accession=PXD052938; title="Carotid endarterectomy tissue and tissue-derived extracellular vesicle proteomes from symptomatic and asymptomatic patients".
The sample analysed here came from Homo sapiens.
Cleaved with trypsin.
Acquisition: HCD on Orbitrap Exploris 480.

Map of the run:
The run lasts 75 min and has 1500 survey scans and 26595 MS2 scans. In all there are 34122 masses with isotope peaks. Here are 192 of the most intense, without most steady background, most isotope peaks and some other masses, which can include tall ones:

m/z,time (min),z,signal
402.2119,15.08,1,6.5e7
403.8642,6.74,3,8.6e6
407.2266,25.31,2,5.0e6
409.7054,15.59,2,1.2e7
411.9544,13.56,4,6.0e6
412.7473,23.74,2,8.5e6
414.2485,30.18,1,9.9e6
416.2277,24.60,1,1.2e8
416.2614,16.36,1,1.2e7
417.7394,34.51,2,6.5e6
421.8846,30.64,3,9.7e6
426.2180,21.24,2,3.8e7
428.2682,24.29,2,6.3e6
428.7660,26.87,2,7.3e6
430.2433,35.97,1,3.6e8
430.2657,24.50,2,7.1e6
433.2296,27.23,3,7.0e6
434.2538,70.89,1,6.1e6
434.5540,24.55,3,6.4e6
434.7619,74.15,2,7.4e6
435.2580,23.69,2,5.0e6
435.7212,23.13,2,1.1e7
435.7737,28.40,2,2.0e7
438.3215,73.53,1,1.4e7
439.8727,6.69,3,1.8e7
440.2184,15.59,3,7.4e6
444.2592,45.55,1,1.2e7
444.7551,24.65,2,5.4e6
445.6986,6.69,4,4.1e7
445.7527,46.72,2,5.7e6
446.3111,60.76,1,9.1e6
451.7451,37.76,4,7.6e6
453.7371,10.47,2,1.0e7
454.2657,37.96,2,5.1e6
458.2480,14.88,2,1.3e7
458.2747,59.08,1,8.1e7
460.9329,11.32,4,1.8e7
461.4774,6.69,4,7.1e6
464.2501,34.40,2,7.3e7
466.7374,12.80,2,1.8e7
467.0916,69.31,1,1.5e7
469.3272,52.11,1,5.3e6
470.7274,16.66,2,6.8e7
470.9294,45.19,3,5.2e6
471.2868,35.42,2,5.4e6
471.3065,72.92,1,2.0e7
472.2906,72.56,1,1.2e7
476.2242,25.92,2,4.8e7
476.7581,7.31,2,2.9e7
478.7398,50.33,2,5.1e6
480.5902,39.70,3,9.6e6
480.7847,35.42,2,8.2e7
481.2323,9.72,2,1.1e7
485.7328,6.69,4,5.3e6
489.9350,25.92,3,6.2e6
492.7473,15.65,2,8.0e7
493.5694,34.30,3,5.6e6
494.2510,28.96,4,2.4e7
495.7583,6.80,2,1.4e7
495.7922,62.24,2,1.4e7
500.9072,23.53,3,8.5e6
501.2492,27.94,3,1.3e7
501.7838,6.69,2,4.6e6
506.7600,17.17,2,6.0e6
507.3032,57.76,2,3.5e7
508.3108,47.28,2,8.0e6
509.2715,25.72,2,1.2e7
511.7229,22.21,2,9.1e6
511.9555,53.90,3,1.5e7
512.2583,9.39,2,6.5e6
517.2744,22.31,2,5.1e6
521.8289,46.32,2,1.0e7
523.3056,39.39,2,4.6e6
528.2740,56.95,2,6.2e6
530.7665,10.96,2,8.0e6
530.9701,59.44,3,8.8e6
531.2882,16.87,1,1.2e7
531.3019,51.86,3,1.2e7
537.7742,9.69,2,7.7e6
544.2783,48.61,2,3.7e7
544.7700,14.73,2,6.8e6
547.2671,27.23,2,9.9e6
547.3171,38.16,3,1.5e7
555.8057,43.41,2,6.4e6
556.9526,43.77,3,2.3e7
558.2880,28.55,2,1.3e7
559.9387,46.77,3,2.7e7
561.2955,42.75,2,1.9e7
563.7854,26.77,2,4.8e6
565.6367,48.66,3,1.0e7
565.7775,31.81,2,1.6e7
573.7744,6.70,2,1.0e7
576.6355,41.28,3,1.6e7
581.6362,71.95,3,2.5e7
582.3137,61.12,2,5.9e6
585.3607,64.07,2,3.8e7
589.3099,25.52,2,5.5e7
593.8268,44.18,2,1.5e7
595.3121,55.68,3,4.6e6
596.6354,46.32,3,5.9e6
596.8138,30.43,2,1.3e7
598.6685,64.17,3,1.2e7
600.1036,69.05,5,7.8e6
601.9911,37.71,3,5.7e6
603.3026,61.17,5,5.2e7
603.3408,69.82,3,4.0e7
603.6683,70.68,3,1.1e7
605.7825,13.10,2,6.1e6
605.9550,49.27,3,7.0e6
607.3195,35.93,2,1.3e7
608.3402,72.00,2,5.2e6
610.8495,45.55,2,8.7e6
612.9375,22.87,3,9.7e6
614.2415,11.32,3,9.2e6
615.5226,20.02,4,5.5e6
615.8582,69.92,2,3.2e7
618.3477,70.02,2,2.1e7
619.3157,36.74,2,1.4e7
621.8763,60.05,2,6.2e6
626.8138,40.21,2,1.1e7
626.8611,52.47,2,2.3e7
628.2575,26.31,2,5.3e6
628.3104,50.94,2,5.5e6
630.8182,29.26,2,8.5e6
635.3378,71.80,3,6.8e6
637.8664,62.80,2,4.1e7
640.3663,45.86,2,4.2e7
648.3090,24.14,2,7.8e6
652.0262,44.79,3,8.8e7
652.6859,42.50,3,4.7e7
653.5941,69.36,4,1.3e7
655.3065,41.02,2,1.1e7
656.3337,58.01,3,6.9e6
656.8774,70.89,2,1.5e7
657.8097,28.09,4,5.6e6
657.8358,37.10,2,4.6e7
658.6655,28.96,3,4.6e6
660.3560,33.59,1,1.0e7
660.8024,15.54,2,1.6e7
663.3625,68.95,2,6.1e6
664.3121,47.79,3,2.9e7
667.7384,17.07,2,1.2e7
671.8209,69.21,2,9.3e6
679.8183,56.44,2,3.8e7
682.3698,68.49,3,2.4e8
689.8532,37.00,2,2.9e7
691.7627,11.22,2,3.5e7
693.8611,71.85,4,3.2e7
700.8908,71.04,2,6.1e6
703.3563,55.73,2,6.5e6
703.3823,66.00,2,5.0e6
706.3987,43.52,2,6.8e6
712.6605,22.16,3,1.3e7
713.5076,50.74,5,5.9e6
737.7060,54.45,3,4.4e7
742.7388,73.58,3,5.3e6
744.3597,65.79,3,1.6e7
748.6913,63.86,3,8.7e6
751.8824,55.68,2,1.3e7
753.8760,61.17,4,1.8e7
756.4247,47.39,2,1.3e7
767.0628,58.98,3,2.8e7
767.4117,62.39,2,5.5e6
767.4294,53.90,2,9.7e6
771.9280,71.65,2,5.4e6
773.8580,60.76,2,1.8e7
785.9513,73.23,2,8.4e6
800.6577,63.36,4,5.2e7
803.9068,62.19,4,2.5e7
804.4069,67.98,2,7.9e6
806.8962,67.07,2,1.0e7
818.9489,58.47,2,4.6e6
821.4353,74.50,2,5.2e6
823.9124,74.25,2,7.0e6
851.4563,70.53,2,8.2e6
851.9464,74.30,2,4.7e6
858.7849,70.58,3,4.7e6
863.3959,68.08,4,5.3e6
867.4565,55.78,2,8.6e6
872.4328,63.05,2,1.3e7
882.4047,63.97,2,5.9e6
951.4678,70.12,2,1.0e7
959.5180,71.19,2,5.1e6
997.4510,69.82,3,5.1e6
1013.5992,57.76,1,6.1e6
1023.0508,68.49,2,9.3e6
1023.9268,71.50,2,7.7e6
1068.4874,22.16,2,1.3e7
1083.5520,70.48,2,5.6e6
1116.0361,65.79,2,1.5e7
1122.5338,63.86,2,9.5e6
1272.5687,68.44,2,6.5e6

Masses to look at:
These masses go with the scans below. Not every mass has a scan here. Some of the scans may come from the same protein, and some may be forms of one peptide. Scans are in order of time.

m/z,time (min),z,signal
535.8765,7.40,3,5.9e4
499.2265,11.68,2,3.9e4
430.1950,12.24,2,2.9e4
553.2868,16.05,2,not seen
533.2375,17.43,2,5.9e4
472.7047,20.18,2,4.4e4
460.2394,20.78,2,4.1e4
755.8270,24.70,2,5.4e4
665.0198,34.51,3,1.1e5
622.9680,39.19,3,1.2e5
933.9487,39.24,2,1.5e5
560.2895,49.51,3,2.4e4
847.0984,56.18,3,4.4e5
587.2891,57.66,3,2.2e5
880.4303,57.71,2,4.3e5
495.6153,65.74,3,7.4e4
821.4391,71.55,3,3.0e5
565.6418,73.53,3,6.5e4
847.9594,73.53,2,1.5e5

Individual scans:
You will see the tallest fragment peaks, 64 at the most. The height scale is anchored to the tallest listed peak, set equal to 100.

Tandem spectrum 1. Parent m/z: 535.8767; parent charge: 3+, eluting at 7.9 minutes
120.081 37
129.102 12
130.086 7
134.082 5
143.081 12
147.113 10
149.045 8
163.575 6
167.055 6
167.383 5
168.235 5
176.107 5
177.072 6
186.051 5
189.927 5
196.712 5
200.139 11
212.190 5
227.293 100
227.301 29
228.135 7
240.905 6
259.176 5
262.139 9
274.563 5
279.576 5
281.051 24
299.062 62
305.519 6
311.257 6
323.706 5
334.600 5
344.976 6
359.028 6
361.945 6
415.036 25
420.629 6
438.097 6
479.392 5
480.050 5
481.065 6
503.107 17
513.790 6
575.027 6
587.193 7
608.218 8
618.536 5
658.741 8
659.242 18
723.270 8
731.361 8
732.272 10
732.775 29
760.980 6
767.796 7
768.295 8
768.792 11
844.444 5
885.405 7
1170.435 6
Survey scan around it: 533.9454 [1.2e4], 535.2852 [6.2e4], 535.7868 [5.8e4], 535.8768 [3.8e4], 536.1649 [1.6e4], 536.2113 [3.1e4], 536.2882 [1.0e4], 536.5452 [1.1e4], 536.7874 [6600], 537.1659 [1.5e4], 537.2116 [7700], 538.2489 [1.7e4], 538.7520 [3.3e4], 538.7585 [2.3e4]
Peak labels: none
What it could be: none found

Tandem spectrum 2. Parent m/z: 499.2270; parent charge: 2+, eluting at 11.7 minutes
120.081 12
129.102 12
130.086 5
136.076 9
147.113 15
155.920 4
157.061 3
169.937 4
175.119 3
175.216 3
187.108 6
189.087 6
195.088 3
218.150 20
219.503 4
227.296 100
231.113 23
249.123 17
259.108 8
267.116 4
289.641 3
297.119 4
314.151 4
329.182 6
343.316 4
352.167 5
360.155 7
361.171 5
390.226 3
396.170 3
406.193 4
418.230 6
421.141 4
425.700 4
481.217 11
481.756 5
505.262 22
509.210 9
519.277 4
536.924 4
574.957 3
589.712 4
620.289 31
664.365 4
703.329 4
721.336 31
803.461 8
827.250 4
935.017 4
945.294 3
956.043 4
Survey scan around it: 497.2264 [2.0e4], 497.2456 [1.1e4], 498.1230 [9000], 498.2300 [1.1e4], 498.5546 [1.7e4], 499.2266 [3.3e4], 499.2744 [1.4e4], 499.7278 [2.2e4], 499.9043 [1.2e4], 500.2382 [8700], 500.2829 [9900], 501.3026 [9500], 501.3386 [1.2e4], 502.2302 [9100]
Peak labels: 620.289: y6 | 721.336: y7 | 505.262: y5 | 218.150: y2 | 249.123: a2 | 147.113: y1 | 129.102: y1-H2O | 120.081: Imm-F | 259.108: b2-H2O | 360.155: b3-H2O | 329.182: y3-H2O | 418.230: y4 | 361.171: y7++ | 130.086: y1-NH3 | 352.167: y7-H2O++ | 425.700: y8-H2O++ | 703.329: y7-H2O
What it could be:
1) EFTDSAEAK (confidence 99%)
Protein: N-acetylneuraminate lyase (NPL, Q9BXD5)

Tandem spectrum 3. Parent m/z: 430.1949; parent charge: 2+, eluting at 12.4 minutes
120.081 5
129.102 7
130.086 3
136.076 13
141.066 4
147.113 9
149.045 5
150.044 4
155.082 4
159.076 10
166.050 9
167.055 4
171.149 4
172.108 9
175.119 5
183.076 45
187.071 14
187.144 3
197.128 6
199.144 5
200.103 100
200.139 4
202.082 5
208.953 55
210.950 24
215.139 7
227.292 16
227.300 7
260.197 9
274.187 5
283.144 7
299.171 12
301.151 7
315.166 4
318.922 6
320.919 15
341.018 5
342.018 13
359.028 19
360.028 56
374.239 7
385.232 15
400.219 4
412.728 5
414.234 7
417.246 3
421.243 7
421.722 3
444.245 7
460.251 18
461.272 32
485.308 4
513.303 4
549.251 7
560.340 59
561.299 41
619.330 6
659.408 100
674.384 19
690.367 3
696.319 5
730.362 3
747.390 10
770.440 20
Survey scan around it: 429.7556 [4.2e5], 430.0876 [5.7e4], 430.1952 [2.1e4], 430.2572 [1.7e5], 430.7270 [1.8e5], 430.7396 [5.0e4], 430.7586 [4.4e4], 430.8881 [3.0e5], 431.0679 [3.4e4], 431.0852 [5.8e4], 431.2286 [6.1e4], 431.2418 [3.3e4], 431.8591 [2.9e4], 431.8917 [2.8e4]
Peak labels: 136.076: Imm-Y | 147.113: y1 | 129.102: y1-H2O | 283.144: a2 | 549.251: y5 | 120.081: Imm-F | 696.319: y6 | 315.166: y3-H2O | 130.086: y1-NH3
What it could be:
1) YFSEADK (confidence 90%)
Protein: Inosine-5'-monophosphate dehydrogenase 2 (IMPDH2, P12268)
Likely interfering peptide: AQVVSNLK [z=2] - 200.103: b2 | 260.197: y2 | 299.171: b3 | 374.239: y3 | 461.272: y4 | 560.340: y5 | 659.408: y6

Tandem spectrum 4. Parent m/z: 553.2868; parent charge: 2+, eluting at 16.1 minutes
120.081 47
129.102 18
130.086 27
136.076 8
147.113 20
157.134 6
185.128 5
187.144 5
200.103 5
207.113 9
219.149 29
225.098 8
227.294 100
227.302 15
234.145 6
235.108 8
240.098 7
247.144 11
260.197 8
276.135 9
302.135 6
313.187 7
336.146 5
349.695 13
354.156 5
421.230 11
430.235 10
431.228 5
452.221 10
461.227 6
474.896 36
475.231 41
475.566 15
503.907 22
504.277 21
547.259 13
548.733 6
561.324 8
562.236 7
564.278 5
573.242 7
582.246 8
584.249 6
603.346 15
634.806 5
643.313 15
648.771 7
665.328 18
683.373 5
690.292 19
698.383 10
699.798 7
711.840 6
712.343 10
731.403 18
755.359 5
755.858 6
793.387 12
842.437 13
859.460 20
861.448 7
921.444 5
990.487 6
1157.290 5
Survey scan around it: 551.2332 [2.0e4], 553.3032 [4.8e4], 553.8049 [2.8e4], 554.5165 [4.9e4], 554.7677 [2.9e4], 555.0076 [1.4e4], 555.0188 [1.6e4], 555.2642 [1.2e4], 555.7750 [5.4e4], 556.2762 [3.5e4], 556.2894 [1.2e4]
Peak labels: 665.328: y5 | 793.387: y6 | 452.221: y7-H2O++ | 313.187: b3 | 157.134: a2 | 461.227: y7++ | 921.444: y7 | 185.128: b2
What it could be:
1) LAQQLTM[+15.9949]ER (confidence 90%)
Protein: Protein NOXP20 (FAM114A1, Q8IWE2)

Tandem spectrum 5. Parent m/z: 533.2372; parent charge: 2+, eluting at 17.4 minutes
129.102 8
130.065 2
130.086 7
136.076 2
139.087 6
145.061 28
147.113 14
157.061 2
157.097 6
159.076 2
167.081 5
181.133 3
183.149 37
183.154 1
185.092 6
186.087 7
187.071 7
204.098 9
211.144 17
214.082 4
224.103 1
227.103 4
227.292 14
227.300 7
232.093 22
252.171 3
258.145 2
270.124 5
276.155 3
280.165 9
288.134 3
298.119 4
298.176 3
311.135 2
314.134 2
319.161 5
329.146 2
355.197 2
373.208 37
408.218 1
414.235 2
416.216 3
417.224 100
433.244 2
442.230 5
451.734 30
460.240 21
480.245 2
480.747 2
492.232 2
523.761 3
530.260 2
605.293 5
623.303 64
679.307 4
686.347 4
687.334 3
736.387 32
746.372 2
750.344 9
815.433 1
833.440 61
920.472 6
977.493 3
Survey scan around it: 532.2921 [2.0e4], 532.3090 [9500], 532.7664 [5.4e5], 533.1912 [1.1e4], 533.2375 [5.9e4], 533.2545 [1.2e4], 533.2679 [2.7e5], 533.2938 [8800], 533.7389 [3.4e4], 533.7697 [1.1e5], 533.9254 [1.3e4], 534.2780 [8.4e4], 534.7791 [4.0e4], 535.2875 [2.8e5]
Peak labels: 147.113: y1 | 750.344: y7 | 129.102: y1-H2O | 130.086: y1-NH3 | 319.161: y3 | 298.119: b2-H2O | 686.347: y7-CH4SO | 679.307: y6 | 288.134: a2
What it could be:
1) EWAM[+15.9949]NVGDK (confidence 90%)
Protein: Catechol O-methyltransferase (COMT, P21964)

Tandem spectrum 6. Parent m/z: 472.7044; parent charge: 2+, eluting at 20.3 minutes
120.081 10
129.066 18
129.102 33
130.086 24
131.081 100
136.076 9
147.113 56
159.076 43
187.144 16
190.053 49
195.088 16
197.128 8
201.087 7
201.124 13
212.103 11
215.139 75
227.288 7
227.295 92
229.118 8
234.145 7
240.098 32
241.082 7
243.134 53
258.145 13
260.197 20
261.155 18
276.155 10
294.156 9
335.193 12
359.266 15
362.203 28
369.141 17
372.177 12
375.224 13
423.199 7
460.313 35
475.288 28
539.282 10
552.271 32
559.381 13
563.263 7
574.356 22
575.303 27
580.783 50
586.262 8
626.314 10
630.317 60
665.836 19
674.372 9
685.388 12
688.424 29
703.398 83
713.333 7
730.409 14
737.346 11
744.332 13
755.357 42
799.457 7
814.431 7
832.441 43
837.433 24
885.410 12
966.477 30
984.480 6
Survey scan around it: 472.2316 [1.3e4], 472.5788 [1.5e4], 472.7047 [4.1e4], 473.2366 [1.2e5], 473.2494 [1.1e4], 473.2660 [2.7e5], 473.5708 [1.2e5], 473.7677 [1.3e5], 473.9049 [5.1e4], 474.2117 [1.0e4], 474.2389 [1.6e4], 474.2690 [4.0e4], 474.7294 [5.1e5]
Peak labels: 147.113: y1 | 190.053: b1 | 755.357: y7 | 129.102: y1-H2O | 130.086: y1-NH3 | 335.193: y3 | 737.346: y7-H2O | 626.314: y6 | 539.282: y5 | 120.081: Imm-F | 234.145: y2
What it could be:
1) [+42.0106]-M[+15.9949]ESGFTSK (confidence 90%)
Protein: Nicotinamide N-methyltransferase (NNMT, P40261)
Likely interfering peptide: SAVGHEYVAEVEK [z=3] - 159.076: b2 | 258.145: b3 | 276.155: y2 | 375.224: y3 | 575.303: y5 | 674.372: y6 | 744.332: b7 | 837.433: y7 | 966.477: y8

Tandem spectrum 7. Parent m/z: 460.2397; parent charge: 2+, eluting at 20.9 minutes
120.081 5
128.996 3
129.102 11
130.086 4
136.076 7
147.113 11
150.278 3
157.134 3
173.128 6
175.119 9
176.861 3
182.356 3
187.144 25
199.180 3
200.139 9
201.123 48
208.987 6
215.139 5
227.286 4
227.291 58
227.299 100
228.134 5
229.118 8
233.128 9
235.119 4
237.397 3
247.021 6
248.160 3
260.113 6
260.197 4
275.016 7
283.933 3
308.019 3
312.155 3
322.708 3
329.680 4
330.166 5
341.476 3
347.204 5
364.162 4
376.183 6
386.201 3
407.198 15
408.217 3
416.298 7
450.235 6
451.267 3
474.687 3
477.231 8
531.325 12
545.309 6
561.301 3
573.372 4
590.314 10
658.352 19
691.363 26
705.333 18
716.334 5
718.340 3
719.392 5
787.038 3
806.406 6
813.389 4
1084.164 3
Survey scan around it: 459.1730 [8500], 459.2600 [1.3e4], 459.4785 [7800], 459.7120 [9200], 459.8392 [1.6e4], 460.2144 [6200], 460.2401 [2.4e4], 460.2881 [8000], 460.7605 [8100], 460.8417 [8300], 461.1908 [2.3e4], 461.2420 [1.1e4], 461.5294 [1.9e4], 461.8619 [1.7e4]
Peak labels: 201.123: a2 | 691.363: y6 | 147.113: y1 | 129.102: y1-H2O | 590.314: y5 | 229.118: b2 | 477.231: y4 | 376.183: y3 | 330.166: b3 | 130.086: y1-NH3 | 312.155: b3-H2O
What it could be:
1) DITLTNDK (confidence 99%)
Protein: Kinesin-1 heavy chain (KIF5B, P33176)

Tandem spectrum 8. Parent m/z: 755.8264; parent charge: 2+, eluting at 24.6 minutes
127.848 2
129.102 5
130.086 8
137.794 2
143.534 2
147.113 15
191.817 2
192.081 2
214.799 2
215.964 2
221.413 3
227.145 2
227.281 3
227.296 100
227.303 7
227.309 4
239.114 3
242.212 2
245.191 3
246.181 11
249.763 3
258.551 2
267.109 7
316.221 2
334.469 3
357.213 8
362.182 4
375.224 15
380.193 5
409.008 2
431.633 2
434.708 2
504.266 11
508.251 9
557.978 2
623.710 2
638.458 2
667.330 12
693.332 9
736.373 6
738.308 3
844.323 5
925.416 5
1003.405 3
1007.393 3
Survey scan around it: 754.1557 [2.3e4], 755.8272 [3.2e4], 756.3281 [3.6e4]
Peak labels: 375.224: y3 | 147.113: y1 | 667.330: y5 | 504.266: y4 | 246.181: y2 | 508.251: b4 | 693.332: b6 | 357.213: y3-H2O | 130.086: y1-NH3 | 267.109: b2 | 844.323: b7 | 380.193: b3 | 129.102: y1-H2O | 362.182: b3-H2O | 1007.393: b8 | 239.114: a2 | 1003.405: y8
What it could be:
1) HELQANC[+47.9847]YEEVK (confidence 90%)
Protein: Cofilin-1 (CFL1, P23528)

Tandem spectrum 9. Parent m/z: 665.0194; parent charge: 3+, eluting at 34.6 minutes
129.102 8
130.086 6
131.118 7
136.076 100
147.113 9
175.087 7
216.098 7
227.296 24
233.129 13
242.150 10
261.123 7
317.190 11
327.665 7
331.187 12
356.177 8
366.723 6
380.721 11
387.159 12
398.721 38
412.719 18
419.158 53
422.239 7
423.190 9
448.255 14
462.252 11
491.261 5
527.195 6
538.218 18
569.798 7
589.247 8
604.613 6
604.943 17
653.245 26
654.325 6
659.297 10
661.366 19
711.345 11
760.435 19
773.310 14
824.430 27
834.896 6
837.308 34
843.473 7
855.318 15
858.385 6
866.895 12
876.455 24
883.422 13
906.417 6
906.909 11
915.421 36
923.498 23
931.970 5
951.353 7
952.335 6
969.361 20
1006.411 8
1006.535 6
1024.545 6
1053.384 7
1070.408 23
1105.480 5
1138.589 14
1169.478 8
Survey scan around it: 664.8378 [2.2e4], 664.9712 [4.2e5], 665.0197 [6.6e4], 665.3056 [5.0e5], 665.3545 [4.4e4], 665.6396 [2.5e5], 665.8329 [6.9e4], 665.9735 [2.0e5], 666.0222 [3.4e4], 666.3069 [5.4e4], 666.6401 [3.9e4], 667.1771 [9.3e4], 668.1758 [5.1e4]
Peak labels: none
What it could be: no reliable match

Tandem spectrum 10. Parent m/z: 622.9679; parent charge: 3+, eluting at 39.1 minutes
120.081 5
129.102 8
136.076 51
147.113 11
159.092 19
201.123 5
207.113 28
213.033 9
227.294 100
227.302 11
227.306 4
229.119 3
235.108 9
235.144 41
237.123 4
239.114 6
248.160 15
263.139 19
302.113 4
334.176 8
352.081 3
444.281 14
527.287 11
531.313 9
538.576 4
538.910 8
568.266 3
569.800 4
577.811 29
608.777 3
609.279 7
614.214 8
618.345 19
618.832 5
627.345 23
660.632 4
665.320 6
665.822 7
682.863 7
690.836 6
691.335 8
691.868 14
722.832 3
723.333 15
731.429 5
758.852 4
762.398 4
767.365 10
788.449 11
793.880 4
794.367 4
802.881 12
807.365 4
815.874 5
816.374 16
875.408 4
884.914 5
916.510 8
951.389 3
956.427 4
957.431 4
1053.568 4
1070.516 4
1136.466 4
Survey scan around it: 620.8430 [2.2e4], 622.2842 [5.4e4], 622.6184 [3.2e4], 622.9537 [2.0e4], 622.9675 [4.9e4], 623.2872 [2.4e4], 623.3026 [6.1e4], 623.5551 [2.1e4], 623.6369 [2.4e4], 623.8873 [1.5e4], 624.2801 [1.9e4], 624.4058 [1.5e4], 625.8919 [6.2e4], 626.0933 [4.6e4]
Peak labels: 136.076: Imm-Y | 235.144: a2 | 577.811: y11++ | 207.113: internal YA-CO | 627.345: y12++ | 618.345: y6 | 263.139: b2 | 248.160: y2 | 444.281: y4 | 691.868: y13++ | 802.881: y15++ | 788.449: y8 | 527.287: y10++ | 147.113: y1 | 767.365: y14++ | 235.108: internal YA | 531.313: y5 | 129.102: y1-H2O | 916.510: y9 | 334.176: b3 | 614.214: b5 | 682.863: y13-H2O++ | 239.114: internal TH | 201.123: internal VT | 618.832: y12-NH3++ | 731.429: y7 | 1136.466: b10 | 875.408: y16-H2O++ | 758.852: y14-NH3++ | 1053.568: y10 | 794.367: y15-NH3++ | 793.880: y15-H2O++ | 951.389: b8 | 229.119: internal EV | 352.081: internal AC[+47.9847]E
What it could be:
1) VYAC[+47.9847]EVTHQGLSSPVTK (confidence 90%)
Protein: Immunoglobulin kappa light chain (P0DOX7) (or a close relative)

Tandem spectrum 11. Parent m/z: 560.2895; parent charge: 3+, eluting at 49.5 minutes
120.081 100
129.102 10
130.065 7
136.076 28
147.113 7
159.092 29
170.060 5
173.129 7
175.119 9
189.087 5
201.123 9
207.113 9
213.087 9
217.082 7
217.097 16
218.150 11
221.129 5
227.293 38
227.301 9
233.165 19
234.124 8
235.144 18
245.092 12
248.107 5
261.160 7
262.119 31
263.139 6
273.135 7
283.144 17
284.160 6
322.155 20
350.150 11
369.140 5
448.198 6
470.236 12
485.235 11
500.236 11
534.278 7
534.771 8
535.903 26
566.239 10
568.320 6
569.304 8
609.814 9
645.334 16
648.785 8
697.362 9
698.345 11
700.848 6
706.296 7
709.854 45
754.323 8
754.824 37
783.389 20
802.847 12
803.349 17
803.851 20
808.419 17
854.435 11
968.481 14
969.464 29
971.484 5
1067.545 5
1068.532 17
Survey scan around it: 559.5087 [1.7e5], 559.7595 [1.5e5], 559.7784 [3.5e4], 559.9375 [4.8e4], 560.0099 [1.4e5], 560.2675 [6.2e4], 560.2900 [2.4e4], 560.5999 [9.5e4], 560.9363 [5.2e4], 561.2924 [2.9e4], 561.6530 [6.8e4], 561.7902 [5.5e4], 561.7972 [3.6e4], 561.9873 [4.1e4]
Peak labels: 120.081: Imm-F | 709.854: y12++ | 159.092: Imm-W | 783.389: y13++ | 233.165: a2 | 645.334: y11++ | 609.814: y10++ | 175.119: y1 | 261.160: b2 | 700.848: y12-H2O++
What it could be:
1) LFEASIETGDRVWR (confidence 90%)
Protein: Cytosol aminopeptidase (LAP3, P28838)

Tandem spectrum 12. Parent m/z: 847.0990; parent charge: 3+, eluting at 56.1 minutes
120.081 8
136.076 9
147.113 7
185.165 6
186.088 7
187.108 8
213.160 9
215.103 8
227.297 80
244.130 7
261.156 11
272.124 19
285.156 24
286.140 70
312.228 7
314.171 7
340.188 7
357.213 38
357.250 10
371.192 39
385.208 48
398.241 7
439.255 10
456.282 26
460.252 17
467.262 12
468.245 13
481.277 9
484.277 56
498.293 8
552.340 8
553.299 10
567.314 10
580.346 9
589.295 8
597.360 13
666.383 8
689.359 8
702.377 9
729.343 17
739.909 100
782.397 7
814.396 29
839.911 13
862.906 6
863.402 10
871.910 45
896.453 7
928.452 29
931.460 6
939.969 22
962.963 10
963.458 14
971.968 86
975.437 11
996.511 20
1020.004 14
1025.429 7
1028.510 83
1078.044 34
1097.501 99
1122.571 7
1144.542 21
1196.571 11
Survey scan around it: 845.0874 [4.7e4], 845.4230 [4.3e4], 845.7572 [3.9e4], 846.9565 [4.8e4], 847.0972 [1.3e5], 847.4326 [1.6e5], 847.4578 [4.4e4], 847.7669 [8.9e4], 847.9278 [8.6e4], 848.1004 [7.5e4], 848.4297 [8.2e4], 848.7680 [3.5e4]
Peak labels: 971.968: y18++ | 1028.510: y19++ | 286.140: b3 | 484.277: b5 | 385.208: b4 | 871.910: y16++ | 371.192: internal GDVV | 357.213: a4 | 1078.044: y20++ | 928.452: y17++ | 814.396: y15++ | 456.282: a5 | 939.969: y18-CH4SO++ | 1144.542: y10 | 996.511: y19-CH4SO++ | 272.124: internal GDV | 460.252: y4 | 729.343: y13++ | 1020.004: y19-NH3++ | 963.458: y18-NH3++ | 597.360: b6 | 839.911: y16-CH4SO++ | 261.156: y2 | 863.402: y16-NH3++ | 962.963: y18-H2O++ | 702.377: y6 | 213.160: internal VL | 589.295: y5 | 666.383: b7-H2O | 215.103: internal DV | 187.108: internal DV-CO | 312.228: internal VVL | 782.397: y15-CH4SO++ | 896.453: y17-CH4SO++ | 147.113: y1 | 244.130: y2-NH3 | 314.171: internal DVV | 862.906: y16-H2O++ | 185.165: internal VL-CO
What it could be:
1) IGDVVLSIDGINAQGM[+15.9949]THLEAQNK (confidence 99%)
Protein: PDZ and LIM domain protein 5 (PDLIM5, Q96HC4)
Likely interfering peptide: NAVITVPAYFNDSQR [z=2] - 186.088: b2 | 285.156: b3 | 398.241: b4 | 1097.501: y9 | 1196.571: y10

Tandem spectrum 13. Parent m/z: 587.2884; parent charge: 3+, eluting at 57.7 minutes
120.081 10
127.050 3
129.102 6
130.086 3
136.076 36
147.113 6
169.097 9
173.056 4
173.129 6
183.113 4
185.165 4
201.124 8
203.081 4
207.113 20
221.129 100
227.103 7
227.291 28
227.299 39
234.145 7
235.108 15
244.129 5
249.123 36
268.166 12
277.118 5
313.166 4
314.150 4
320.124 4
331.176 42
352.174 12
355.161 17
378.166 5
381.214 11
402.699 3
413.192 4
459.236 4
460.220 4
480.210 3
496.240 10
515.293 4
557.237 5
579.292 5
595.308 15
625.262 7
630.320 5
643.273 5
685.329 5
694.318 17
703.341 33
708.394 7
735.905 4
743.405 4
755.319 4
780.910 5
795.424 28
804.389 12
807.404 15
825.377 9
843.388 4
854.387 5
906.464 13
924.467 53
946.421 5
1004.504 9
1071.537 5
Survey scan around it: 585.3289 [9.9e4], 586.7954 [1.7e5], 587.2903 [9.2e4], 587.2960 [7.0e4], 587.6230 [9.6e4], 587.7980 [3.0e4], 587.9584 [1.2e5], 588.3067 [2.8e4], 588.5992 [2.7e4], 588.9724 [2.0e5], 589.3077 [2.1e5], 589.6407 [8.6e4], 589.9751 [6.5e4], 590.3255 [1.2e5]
Peak labels: 694.318: y6 | 807.404: y7 | 906.464: y8 | 854.387: b9 | 579.292: y5 | 630.320: y6-CH4SO | 173.056: b2 | 743.405: y7-CH4SO | 755.319: b8 | 515.293: y5-CH4SO
What it could be:
1) GDEEGVPAVVIDM[+15.9949]SGLR (confidence 90%)
Protein: Plastin-2 (LCP1, P13796)
Likely interfering peptide: TFESLVDFSK [z=2] - 147.113: y1 | 234.145: y2 | 249.123: b2 | 378.166: b3 | 381.214: y3 | 496.240: y4 | 595.308: y5 | 708.394: y6 | 795.424: y7 | 924.467: y8 | 1071.537: y9

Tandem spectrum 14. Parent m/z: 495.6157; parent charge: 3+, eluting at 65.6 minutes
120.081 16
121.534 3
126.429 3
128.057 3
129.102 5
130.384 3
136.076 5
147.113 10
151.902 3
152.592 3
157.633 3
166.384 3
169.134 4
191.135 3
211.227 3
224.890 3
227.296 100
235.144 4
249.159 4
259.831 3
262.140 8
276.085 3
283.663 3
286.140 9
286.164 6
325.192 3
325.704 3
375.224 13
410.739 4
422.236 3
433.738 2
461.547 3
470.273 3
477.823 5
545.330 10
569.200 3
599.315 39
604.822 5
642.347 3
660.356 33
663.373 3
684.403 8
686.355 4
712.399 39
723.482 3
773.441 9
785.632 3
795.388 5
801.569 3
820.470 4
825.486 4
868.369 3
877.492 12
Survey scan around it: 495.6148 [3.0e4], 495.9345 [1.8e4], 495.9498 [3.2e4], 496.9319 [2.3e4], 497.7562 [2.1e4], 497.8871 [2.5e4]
Peak labels: 599.315: b5 | 712.399: b6 | 660.356: y6 | 375.224: y3 | 545.330: y5 | 147.113: y1 | 286.140: internal LDG | 773.441: y7 | 262.140: y2 | 684.403: a6 | 129.102: y1-H2O | 825.486: b7 | 470.273: b4 | 642.347: y6-H2O
What it could be:
1) IRAEELLDGILDK (confidence 99%)
Protein: N-acetylneuraminate lyase (NPL, Q9BXD5)

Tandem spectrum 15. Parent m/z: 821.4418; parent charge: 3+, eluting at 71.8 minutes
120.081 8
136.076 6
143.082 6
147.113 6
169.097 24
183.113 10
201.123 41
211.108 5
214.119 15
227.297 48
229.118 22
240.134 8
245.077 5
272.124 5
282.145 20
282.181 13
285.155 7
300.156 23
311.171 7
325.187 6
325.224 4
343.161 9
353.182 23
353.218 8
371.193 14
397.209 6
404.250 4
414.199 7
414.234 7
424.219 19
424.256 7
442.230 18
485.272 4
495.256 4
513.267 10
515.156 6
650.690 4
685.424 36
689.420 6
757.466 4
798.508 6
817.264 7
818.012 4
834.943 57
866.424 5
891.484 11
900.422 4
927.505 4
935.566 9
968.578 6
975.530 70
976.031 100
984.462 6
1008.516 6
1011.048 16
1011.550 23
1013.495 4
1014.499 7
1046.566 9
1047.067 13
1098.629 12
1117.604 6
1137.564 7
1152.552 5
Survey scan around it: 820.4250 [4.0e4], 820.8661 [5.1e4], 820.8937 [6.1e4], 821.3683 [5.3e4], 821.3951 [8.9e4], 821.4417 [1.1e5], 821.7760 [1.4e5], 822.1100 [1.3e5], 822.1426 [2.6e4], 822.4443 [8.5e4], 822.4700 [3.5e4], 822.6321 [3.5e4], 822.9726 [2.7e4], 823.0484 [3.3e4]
Peak labels: 976.031: y17++ isotope | 975.530: y17++ | 834.943: y14++ | 201.123: a2 | 685.424: y7 | 169.097: internal AP | 353.182: b4-H2O | 300.156: b3 | 1011.550: y18++ isotope | 229.118: b2 | 282.145: b3-H2O | 424.219: b5-H2O | 442.230: b5 | 1011.048: y18++ | 214.119: internal AAA | 371.193: b4 | 1047.067: y19++ isotope | 282.181: internal PAL | 1098.629: y10 | 513.267: b6 | 935.566: y9 | 1046.566: y19++ | 240.134: internal AAP | 120.081: Imm-F | 353.218: internal APAL | 285.155: internal AAAA | 414.234: a5 | 311.171: internal AAAP | 147.113: y1 | 798.508: y8 | 1117.604: y21++ | 136.076: Imm-Y | 143.082: internal AA | 211.108: b2-H2O | 485.272: a6 | 495.256: b6-H2O | 404.250: y4
What it could be:
1) EVAAAAPALPFYYYHIPALTGVK (confidence 99%)
Protein: N-acetylneuraminate lyase (NPL, Q9BXD5)

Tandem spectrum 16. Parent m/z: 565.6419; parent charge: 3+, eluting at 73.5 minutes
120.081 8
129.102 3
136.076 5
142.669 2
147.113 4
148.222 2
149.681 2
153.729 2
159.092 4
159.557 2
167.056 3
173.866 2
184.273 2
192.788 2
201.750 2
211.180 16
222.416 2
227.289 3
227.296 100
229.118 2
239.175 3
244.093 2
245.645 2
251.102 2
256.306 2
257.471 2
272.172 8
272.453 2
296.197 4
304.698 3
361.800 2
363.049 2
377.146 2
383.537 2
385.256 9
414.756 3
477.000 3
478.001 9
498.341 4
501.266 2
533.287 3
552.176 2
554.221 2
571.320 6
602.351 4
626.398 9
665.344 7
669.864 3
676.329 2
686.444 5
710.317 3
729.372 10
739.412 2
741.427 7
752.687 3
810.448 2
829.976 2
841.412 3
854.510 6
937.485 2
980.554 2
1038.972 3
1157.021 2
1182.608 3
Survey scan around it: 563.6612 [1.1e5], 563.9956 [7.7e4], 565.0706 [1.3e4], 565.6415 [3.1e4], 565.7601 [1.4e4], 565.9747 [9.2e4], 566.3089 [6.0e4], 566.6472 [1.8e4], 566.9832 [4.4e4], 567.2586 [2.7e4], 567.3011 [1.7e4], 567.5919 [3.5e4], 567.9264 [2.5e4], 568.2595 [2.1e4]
Peak labels: 385.256: y3 | 626.398: y5 | 120.081: Imm-F | 272.172: y2 | 741.427: y6 | 854.510: y7 | 136.076: Imm-Y | 498.341: y4 | 841.412: b8
What it could be:
1) FSISGSYVLDQILPR (confidence 99%)
Protein: Kallistatin (SERPINA4, P29622)

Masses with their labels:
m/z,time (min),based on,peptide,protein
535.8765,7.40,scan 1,unknown,-
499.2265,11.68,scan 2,EFTDSAEAK,NPL
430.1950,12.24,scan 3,YFSEADK,IMPDH2
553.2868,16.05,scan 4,LAQQLTM[+15.9949]ER,FAM114A1
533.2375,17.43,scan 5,EWAM[+15.9949]NVGDK,COMT
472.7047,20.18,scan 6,[+42.0106]-M[+15.9949]ESGFTSK,NNMT
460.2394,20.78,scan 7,DITLTNDK,KIF5B
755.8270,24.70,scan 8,HELQANC[+47.9847]YEEVK,CFL1
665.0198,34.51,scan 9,unknown,-
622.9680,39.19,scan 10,VYAC[+47.9847]EVTHQGLSSPVTK,Immunoglobulin kappa light chain (P0DOX7) (or a close relative)
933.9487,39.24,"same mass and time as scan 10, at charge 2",VYAC[+47.9847]EVTHQGLSSPVTK,Immunoglobulin kappa light chain (P0DOX7) (or a close relative)
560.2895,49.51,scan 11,LFEASIETGDRVWR,LAP3
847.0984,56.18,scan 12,IGDVVLSIDGINAQGM[+15.9949]THLEAQNK,PDLIM5
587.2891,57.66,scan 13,GDEEGVPAVVIDM[+15.9949]SGLR,LCP1
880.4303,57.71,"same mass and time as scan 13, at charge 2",GDEEGVPAVVIDM[+15.9949]SGLR,LCP1
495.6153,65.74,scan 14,IRAEELLDGILDK,NPL
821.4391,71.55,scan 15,EVAAAAPALPFYYYHIPALTGVK,NPL
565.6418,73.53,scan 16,FSISGSYVLDQILPR,SERPINA4
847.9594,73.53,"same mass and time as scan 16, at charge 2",FSISGSYVLDQILPR,SERPINA4

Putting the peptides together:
- Scans 2, 14 and 15: 3 peptides of N-acetylneuraminate lyase (NPL, Q9BXD5). These scans cover residues 130-165 and 291-299 of its 320 residues.